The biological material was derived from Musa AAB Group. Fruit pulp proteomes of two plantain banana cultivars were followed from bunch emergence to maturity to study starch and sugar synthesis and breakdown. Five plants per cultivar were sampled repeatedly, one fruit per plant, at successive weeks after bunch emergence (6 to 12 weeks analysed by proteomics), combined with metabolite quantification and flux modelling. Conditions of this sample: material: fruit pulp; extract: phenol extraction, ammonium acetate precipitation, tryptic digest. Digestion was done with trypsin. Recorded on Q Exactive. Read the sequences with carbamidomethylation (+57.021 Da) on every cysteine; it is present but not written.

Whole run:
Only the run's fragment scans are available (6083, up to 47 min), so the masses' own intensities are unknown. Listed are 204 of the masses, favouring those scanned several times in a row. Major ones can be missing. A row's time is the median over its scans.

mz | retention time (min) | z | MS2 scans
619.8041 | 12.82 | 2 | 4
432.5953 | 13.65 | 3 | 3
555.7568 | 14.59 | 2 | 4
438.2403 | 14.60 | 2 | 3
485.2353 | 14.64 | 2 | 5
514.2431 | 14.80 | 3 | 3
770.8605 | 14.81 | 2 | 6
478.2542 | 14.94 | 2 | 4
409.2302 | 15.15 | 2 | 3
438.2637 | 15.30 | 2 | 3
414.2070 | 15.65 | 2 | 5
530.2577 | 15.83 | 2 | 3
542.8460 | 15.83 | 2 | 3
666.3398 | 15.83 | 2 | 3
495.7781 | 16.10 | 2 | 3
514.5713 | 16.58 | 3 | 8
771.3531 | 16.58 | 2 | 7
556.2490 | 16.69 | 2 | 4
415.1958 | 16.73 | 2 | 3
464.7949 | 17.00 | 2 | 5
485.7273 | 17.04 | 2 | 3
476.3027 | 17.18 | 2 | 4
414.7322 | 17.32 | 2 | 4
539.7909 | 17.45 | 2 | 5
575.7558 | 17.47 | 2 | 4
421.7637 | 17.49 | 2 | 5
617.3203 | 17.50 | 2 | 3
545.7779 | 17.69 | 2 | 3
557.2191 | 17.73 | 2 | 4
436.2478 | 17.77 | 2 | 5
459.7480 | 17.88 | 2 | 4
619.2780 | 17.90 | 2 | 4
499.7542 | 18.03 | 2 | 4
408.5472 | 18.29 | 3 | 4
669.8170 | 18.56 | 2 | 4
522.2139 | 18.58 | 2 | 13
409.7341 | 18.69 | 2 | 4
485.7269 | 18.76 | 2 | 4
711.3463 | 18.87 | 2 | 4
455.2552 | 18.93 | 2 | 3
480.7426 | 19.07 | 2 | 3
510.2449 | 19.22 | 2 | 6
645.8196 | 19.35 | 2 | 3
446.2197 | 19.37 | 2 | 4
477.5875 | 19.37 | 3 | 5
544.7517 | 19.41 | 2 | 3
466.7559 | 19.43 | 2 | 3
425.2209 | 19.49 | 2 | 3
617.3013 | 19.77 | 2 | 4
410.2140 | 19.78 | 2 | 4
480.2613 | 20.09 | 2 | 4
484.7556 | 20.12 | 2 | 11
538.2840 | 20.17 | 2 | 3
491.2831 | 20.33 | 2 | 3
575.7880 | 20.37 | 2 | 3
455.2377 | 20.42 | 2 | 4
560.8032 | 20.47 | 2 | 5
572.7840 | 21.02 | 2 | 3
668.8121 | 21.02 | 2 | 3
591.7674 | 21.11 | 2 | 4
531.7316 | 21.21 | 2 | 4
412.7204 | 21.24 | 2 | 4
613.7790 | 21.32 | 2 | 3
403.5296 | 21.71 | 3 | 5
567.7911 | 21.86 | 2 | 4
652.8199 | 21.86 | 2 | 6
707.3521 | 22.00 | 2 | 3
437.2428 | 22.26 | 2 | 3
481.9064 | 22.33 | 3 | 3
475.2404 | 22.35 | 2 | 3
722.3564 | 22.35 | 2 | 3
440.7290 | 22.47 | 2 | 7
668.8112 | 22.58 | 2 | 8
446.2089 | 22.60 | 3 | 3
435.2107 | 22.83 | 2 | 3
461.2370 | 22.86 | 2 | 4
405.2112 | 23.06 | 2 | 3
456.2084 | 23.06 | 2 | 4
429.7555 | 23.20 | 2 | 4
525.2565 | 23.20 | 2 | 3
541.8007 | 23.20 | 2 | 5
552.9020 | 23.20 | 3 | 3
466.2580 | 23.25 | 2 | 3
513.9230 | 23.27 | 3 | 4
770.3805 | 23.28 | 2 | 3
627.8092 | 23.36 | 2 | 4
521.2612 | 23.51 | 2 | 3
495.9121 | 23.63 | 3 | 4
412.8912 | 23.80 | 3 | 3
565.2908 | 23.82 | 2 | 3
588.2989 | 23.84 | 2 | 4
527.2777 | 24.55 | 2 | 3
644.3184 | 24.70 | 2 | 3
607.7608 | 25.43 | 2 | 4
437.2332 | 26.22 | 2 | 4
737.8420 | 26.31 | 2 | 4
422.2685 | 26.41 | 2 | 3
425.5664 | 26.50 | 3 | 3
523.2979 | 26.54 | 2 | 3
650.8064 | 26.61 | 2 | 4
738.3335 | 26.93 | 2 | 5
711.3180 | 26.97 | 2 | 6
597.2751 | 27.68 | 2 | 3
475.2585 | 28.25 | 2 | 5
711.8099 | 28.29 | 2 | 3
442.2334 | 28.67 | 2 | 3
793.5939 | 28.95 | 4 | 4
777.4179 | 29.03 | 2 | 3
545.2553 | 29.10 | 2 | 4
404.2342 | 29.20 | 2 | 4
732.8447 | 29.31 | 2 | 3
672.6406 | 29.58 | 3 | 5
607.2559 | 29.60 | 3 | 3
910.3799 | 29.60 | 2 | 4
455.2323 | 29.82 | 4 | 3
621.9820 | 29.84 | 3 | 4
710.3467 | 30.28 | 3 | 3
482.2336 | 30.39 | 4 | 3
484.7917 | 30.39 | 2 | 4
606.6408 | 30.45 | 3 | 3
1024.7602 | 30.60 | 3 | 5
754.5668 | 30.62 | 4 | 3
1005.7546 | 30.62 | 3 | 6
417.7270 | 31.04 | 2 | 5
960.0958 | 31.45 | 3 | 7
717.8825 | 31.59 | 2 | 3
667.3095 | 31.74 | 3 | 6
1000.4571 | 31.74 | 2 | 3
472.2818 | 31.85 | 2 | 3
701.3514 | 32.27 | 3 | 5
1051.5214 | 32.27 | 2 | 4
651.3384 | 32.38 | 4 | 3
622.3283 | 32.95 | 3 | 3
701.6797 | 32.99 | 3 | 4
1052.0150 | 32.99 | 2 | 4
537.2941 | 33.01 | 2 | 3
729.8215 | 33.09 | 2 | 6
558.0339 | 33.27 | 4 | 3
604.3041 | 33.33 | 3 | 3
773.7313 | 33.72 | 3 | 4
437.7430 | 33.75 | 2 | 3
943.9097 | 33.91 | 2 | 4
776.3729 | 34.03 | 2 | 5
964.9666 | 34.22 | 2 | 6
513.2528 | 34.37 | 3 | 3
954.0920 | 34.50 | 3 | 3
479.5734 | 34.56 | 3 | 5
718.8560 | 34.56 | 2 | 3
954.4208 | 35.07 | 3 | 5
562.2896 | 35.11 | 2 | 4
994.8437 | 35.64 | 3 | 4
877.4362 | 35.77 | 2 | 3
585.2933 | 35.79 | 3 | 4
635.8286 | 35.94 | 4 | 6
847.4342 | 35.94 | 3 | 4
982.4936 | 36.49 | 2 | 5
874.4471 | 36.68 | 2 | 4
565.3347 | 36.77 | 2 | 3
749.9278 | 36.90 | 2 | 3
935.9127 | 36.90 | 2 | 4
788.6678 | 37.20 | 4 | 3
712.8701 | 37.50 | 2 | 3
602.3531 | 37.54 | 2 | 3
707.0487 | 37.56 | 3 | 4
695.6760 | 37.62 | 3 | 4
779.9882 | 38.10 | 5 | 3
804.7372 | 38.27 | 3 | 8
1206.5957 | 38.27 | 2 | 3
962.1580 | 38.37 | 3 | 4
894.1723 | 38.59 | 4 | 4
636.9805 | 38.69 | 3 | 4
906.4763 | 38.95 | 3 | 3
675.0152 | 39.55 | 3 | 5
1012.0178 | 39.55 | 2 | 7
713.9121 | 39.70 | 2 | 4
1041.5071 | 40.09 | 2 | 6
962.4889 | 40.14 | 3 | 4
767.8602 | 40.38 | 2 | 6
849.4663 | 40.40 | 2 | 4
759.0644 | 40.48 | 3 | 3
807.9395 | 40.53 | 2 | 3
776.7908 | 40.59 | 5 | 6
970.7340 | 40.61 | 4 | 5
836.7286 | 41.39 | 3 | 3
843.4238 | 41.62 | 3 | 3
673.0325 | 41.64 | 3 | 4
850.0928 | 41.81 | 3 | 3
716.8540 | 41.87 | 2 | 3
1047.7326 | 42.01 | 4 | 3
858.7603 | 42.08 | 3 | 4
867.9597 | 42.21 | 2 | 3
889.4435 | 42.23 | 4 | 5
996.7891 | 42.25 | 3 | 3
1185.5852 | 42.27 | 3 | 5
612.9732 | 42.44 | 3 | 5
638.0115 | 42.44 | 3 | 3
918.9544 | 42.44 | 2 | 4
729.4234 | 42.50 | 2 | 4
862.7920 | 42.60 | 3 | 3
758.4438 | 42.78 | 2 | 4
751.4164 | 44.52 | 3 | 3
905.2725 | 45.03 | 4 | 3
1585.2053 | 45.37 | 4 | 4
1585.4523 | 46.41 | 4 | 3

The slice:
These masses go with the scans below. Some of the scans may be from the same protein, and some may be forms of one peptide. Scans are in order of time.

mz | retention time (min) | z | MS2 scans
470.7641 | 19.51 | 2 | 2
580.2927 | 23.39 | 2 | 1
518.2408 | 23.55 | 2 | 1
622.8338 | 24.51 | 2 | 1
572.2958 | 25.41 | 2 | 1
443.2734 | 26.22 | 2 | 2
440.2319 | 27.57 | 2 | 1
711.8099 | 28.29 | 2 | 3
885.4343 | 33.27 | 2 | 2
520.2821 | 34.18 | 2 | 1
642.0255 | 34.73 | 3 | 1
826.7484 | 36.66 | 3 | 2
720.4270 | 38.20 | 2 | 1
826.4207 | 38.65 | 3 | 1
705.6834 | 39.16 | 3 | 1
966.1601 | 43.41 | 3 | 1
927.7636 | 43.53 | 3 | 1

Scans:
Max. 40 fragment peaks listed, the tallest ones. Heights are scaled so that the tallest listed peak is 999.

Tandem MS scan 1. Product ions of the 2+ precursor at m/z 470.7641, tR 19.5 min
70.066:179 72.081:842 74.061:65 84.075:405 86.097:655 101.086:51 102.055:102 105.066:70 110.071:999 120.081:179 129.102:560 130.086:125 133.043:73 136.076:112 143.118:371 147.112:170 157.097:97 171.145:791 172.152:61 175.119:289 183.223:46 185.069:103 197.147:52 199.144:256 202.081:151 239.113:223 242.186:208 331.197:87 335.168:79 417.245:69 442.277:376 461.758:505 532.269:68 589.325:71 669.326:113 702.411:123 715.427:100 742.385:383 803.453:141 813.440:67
Fragment assignments:
- immonium H, 110.071
- immonium L/I, 86.097
- precursor-H2O++, 461.758
- y1, 175.119
- b2, 239.113
- y7, 803.453
- y6, 702.411
- immonium E, 102.055
- y5, 589.325
- immonium T, 74.061
Candidates:
1. HTLALTER, highly likely
Protein: (wild Malaysian banana) hypothetical protein (GSMUA_165030.1, A0A8D7ABU7, Musa acuminata)

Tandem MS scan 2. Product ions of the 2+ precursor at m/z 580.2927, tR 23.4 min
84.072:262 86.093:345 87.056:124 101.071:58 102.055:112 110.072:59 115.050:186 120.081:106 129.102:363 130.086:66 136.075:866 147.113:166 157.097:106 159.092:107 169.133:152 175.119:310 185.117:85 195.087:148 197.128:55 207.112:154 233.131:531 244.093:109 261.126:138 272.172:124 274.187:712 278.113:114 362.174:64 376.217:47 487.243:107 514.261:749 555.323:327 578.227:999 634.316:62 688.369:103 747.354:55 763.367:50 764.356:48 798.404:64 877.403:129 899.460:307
Fragment assignments:
- a2, 233.131
- y5, 555.323
- y1, 175.119
- y8, 899.460
- b2, 261.126
- immonium N, 87.056
- y2, 272.172
- immonium E, 102.055
- b3, 362.174
- y7, 798.404
- b2-CH4SO, 197.128
Candidates:
1. M[+15.9949]ITNEPVSPR, almost certain
Protein: Phospholipase D (GSMUA_329330.1, A0A8D7ATT6, Musa acuminata)

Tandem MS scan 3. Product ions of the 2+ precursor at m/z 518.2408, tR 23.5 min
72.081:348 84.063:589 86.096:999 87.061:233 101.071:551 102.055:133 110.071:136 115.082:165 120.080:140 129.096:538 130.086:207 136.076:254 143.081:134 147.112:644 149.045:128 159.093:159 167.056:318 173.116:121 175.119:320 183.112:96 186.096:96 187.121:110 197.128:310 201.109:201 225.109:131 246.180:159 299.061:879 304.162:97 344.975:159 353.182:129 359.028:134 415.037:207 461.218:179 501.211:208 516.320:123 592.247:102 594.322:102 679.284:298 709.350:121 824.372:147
Fragment assignments:
- y1, 147.112
- immonium V, 72.081
- y1-NH3, 130.086
- y9++, 461.218
- y2, 246.180
- y8, 824.372
- immonium F, 120.080
- y7, 709.350
- y6, 594.322
Candidates:
1. NPDDGGSFVK, almost certain
Protein: Phospholipase D (GSMUA_329330.1, A0A8D7ATT6, Musa acuminata)

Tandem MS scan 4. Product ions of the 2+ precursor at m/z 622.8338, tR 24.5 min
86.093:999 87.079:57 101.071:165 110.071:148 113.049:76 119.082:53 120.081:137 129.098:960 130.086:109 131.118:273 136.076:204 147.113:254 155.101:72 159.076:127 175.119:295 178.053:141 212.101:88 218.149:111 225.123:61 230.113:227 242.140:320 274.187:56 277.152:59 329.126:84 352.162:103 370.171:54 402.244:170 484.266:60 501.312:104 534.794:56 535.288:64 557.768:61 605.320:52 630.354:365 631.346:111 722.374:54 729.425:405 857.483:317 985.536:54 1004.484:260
Fragment assignments:
- y6, 729.425
- y5, 630.354
- y7, 857.483
- y1, 175.119
- y3, 402.244
- immonium Q, 101.071
- b2, 159.076
- y4, 501.312
- y9-NH3++, 535.288
- y8-H2O++, 484.266
- y2, 274.187
- y9-H2O++, 534.794
- b4-H2O, 370.171
- y8, 985.536
Candidates:
1. GTTQQVEVQVR, almost certain
Protein: aspartate--tRNA ligase (GSMUA_208280.1, A0A804I8Q7, Musa acuminata)

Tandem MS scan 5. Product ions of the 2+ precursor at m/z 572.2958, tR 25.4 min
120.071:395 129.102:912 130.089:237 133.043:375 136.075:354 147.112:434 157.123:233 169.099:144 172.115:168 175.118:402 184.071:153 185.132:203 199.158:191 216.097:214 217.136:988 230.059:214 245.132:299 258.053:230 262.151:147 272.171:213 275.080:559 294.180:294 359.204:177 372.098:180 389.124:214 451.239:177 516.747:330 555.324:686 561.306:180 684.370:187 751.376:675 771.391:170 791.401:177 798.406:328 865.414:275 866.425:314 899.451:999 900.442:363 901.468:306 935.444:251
Against scan 2, the neutral mass is about 15.99 Da lighter. Recurring here: that scan's y1, y2, y5, y7 and y8. Shifted by that mass: scan 2's b2 to 245.132.
Fragment assignments:
- y8, 899.451
- a2, 217.136
- y5, 555.324
- y1, 175.118
- y7, 798.406
- b2, 245.132
- y2, 272.171
- y6, 684.370
- y3, 359.204
Candidates:
1. MITNEPVSPR, almost certain
Protein: Phospholipase D (GSMUA_329330.1, A0A8D7ATT6, Musa acuminata)

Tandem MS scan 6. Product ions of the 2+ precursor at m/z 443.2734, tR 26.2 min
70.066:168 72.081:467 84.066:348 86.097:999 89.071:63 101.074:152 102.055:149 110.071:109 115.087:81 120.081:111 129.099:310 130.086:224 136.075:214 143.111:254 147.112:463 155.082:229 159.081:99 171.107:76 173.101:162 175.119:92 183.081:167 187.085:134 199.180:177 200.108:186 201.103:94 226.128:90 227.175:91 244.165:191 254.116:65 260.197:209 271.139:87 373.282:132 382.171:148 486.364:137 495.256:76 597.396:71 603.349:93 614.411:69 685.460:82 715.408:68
Fragment assignments:
- immonium L/I, 86.097
- y1, 147.112
- y1-NH3, 130.086
- y2, 260.197
- a1, 102.055
- b4-H2O, 382.171
- y4, 486.364
- y3, 373.282
- int. AAQ, 271.139
- y6, 685.460
- b5-H2O, 495.256
- y5-NH3, 597.396
- b3-H2O, 254.116
Candidates:
1. EAAQIIIK, highly likely

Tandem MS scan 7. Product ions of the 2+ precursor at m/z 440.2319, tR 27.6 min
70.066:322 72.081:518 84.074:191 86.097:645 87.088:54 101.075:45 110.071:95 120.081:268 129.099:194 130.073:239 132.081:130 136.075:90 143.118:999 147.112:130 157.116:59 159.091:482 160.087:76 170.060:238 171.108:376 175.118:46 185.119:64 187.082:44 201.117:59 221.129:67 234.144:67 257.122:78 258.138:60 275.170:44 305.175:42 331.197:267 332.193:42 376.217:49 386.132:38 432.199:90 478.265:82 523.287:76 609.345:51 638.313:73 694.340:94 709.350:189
Fragment assignments:
- a2, 143.118
- immonium L/I, 86.097
- immonium F, 120.081
- y6, 709.350
- y1, 147.112
- y4, 523.287
- y5, 638.313
- y3, 376.217
- y2, 275.170
Candidates:
1. GLADFTQK, almost certain
Protein: ATP synthase subunit delta', mitochondrial (GSMUA_264640.1, A0A804J3N9, Musa acuminata)

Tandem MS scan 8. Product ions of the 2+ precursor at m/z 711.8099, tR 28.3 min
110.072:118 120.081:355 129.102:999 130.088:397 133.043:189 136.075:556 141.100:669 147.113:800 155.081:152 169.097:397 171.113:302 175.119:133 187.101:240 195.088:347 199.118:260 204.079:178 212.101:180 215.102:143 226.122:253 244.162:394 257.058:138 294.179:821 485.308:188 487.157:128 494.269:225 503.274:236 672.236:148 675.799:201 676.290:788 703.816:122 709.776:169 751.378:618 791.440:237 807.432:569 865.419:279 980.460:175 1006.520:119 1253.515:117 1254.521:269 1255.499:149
Fragment assignments: none made
Candidates: not identified

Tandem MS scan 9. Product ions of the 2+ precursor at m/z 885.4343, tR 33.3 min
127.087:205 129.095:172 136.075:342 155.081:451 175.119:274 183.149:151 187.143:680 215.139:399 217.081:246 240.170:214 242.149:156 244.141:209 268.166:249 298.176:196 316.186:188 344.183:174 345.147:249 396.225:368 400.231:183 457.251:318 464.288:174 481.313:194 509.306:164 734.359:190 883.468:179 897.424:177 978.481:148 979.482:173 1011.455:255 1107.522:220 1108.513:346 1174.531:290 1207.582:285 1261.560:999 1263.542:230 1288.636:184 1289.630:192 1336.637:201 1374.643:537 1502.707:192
Fragment assignments:
- y11, 1261.560
- y12, 1374.643
- b2, 155.081
- b4, 396.225
- immonium Y, 136.075
- y5, 457.251
- y10, 1174.531
- y1, 175.119
- y9, 1011.455
- b3, 268.166
- a3, 240.170
- a2, 127.087
- a5, 481.313
- y13, 1502.707
- y7, 734.359
- y4, 400.231
- y8, 897.424
- b5, 509.306
- int. IQ, 242.149
Candidates:
1. GPIQISYNYNYGPAGR, almost certain
Protein: chitinase (GSMUA_190560.1, A0A804IH59, Musa acuminata)

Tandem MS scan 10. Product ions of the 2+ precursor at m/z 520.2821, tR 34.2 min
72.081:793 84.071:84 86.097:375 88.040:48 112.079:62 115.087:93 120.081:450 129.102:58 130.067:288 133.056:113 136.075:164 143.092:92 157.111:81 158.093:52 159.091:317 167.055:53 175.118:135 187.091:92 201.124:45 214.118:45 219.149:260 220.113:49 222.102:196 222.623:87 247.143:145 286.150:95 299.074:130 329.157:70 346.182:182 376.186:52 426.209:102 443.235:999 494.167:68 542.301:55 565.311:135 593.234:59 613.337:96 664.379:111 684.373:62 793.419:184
Fragment assignments:
- immonium V, 72.081
- immonium F, 120.081
- a2, 219.149
- y7, 793.419
- b2, 247.143
- y1, 175.118
- y5, 565.311
- y6, 664.379
- y1-NH3, 158.093
- b3, 376.186
Candidates:
1. VFEVGSVFR, almost certain
Protein: aspartate--tRNA ligase (GSMUA_208280.1, A0A804I8Q7, Musa acuminata)

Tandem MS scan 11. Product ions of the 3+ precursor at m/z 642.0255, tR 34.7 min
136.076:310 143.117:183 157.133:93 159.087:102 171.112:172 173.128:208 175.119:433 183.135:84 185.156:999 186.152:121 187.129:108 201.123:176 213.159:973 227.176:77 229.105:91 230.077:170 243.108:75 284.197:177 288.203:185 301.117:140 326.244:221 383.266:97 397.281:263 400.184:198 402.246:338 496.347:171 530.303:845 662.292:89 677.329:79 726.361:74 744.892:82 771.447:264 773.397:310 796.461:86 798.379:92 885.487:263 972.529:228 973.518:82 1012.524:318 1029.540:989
Fragment assignments:
- y9, 1029.540
- b2, 213.159
- y4, 530.303
- y1, 175.119
- y3, 402.246
- y9-NH3, 1012.524
- y6, 771.447
- b4, 397.281
- y7, 885.487
- y8, 972.529
- b3, 326.244
- int. VADN, 400.184
- y2, 288.203
- int. AV-CO, 143.117
- int. IAV, 284.197
- int. AV, 171.112
- b5, 496.347
- int. DN, 230.077
- int. ADN, 301.117
- b8, 796.461
- int. LI, 227.176
- int. NQ, 243.108
Candidates:
1. VLIAVADNVGSNQLQNIR, almost certain
Protein: 60S acidic ribosomal protein P0 (GSMUA_40850.1, A0A804JVM1, Musa acuminata)

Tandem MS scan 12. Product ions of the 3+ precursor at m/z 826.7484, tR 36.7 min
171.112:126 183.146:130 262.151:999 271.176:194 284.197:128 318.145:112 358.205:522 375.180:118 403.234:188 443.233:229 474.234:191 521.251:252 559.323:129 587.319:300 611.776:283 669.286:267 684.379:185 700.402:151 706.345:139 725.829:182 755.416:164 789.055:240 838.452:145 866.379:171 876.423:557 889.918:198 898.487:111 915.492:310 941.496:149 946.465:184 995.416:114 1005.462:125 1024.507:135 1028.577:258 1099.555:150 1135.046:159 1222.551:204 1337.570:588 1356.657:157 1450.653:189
Fragment assignments:
- y2, 262.151
- y13, 1337.570
- b9, 915.492
- b6, 587.319
- y12++, 611.776
- y13++, 669.286
- b10, 1028.577
- y23+++, 789.055
- y12, 1222.551
- y17++, 889.918
- int. PGYGV, 474.234
- y14, 1450.653
- y18++, 946.465
- y14++, 725.829
- y8, 866.379
- b7, 700.402
- y7, 706.345
- y20++, 1024.507
- a2, 183.146
- a6, 559.323
- int. GL, 171.112
- y9, 995.416
- int. PGY, 318.145
Candidates:
1. LPGYGVITNIIN[+0.9840]GGLECGKGSDSR, highly likely
Protein: chitinase (GSMUA_190560.1, A0A804IH59, Musa acuminata)

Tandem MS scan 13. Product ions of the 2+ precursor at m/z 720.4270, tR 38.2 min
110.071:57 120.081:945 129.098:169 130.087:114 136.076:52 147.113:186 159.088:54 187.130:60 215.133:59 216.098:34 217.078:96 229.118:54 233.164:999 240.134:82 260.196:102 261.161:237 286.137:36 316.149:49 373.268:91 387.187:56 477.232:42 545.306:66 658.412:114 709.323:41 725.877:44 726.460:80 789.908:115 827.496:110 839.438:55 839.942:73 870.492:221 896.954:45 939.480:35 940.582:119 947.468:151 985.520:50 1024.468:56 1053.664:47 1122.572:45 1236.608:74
Fragment assignments:
- y8, 940.582
- y7, 827.496
- b3-H2O, 240.134
- y6, 726.460
- b4, 387.187
- y9, 1053.664
Candidates:
1. GTVEIITPVELIR, highly likely
Protein: 60S acidic ribosomal protein P0 (GSMUA_40850.1, A0A804JVM1, Musa acuminata)

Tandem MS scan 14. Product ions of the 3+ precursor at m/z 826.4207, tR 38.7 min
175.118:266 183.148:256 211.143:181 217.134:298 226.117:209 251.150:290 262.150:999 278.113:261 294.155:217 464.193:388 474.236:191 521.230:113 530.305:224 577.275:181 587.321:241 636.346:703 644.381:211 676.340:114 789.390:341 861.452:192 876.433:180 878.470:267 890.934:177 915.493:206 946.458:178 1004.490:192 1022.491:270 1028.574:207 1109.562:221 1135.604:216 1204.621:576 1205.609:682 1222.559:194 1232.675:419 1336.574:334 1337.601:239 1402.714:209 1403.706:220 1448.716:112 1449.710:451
Compared with scan 12, the neutral mass is about 0.98 Da lighter. Recurring here: that scan's b6, b9, b10 and y2. Shifted by that mass: scan 12's y13 to 1336.574.
Fragment assignments:
- y2, 262.150
- y13, 1336.574
- y1, 175.118
- int. GYG, 278.113
- a2, 183.148
- b6, 587.321
- b10, 1028.574
- b9, 915.493
- int. PGYGV, 474.236
- b2, 211.143
- y5, 521.230
Candidates:
1. LPGYGVITNIINGGLECGKGSDSR, highly likely
Protein: chitinase (GSMUA_190560.1, A0A804IH59, Musa acuminata)

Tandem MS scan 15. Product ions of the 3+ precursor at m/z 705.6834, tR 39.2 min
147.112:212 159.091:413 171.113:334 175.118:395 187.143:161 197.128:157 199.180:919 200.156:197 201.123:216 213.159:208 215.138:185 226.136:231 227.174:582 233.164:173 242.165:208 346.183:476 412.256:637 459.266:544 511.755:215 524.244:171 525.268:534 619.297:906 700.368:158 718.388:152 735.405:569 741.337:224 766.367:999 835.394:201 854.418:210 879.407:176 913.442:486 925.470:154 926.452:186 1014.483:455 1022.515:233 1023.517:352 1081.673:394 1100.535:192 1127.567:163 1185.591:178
Fragment assignments:
- y6, 766.367
- y5, 619.297
- y4, 459.266
- int. YLTF, 525.268
- y7, 913.442
- y3, 346.183
- y8, 1014.483
- y1, 175.118
- b2, 171.113
- b11-NH3, 1185.591
- y9, 1127.567
Candidates:
1. GIEANPKDYLTFFCLGNR, almost certain
Protein: Phospholipase D (GSMUA_329330.1, A0A8D7ATT6, Musa acuminata)

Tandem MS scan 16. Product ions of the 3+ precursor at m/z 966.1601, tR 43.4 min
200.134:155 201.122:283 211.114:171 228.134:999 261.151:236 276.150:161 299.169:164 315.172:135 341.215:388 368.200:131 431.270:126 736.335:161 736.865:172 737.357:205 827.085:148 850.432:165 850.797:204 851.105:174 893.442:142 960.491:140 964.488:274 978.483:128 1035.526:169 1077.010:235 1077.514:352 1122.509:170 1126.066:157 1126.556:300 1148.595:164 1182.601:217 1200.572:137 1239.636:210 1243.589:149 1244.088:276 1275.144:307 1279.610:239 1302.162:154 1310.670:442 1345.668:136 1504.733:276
Fragment assignments:
- b2, 228.134
- y14, 1310.670
- b25++, 1275.144
- b23++, 1182.601
- b24++, 1239.636
- b14++, 736.865
- int. QIG, 299.169
- b22++, 1126.066
- b26-NH3++, 1302.162
Candidates:
1. LNSATTDLEKAEAQIGVDVHSALNAALSG picked at isotope +1, highly likely
Protein: ATP synthase subunit delta', mitochondrial (GSMUA_264640.1, A0A804J3N9, Musa acuminata)

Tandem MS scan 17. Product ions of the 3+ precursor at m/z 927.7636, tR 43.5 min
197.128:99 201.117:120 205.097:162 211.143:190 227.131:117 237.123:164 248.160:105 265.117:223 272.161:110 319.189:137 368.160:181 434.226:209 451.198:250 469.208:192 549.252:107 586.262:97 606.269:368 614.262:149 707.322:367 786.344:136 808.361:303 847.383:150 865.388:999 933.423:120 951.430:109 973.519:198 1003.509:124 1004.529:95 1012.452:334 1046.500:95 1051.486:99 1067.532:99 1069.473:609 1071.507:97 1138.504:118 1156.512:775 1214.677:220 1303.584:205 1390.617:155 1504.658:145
Fragment assignments:
- y9, 865.388
- y12, 1156.512
- y11, 1069.473
- y6, 606.269
- y7, 707.322
- y10, 1012.452
- y8, 808.361
- b4-H2O, 451.198
- int. YT, 265.117
- y4, 434.226
- y13, 1303.584
- b4, 469.208
- b3, 368.160
- int. YT-CO, 237.123
- b2, 205.097
- y14, 1390.617
- y9-H2O, 847.383
- b5-H2O, 614.262
- y15, 1504.658
- b7-H2O, 786.344
- b8-H2O, 933.423
- y12-H2O, 1138.504
- b8, 951.430
- y5, 549.252
- y2, 248.160
- b9-H2O, 1046.500
Candidates:
1. GFYTYTAFIAAANSFSGFGTTGDDATK, almost certain
Protein: chitinase (GSMUA_190560.1, A0A804IH59, Musa acuminata)

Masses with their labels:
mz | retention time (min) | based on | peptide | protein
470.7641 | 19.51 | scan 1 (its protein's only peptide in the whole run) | HTLALTER | (wild Malaysian banana) hypothetical protein (A0A8D7ABU7) (rests on one peptide)
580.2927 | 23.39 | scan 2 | M[+15.9949]ITNEPVSPR | Phospholipase D (A0A8D7ATT6)
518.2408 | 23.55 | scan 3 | NPDDGGSFVK | Phospholipase D (A0A8D7ATT6)
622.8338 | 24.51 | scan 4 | GTTQQVEVQVR | aspartate--tRNA ligase (A0A804I8Q7)
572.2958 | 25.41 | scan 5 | MITNEPVSPR | Phospholipase D (A0A8D7ATT6)
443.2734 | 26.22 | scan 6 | EAAQIIIK | -
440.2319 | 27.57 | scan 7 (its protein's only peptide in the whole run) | GLADFTQK | ATP synthase subunit delta', mitochondrial (A0A804J3N9) (rests on one peptide)
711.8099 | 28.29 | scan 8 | no label | -
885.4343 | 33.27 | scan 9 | GPIQISYNYNYGPAGR | chitinase (A0A804IH59)
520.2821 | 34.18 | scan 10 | VFEVGSVFR | aspartate--tRNA ligase (A0A804I8Q7)
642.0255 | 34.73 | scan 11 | VLIAVADNVGSNQLQNIR | 60S acidic ribosomal protein P0 (A0A804JVM1)
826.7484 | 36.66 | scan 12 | LPGYGVITNIIN[+0.9840]GGLECGKGSDSR | chitinase (A0A804IH59)
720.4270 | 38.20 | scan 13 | GTVEIITPVELIR | 60S acidic ribosomal protein P0 (A0A804JVM1)
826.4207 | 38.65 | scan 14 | LPGYGVITNIINGGLECGKGSDSR | chitinase (A0A804IH59)
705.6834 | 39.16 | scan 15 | GIEANPKDYLTFFCLGNR | Phospholipase D (A0A8D7ATT6)
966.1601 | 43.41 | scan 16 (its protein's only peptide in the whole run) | LNSATTDLEKAEAQIGVDVHSALNAALSG picked at isotope +1 | ATP synthase subunit delta', mitochondrial (A0A804J3N9) (rests on one peptide)
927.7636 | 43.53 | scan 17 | GFYTYTAFIAAANSFSGFGTTGDDATK | chitinase (A0A804IH59)

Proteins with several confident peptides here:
- Scans 2, 3, 5 and 15: 3 peptides of Phospholipase D (GSMUA_329330.1, A0A8D7ATT6, Musa acuminata). These scans cover residues 90-99, 335-344 and 632-649 of its 832 residues.
- Scans 4 and 10: 2 peptides of aspartate--tRNA ligase (GSMUA_208280.1, A0A804I8Q7, Musa acuminata). These scans cover residues 184-194 and 324-332 of its 560 residues.
- Scans 7 and 16: 2 peptides of ATP synthase subunit delta', mitochondrial (GSMUA_264640.1, A0A804J3N9, Musa acuminata). These scans cover residues 170-206 of its 206 residues.
- Scans 9, 12, 14 and 17: 3 peptides of chitinase (GSMUA_190560.1, A0A804IH59, Musa acuminata). These scans cover residues 46-72, 134-149 and 207-230 of its 262 residues.
- Scans 11 and 13: 2 peptides of 60S acidic ribosomal protein P0 (GSMUA_40850.1, A0A804JVM1, Musa acuminata). These scans cover residues 28-45 and 153-165 of its 320 residues.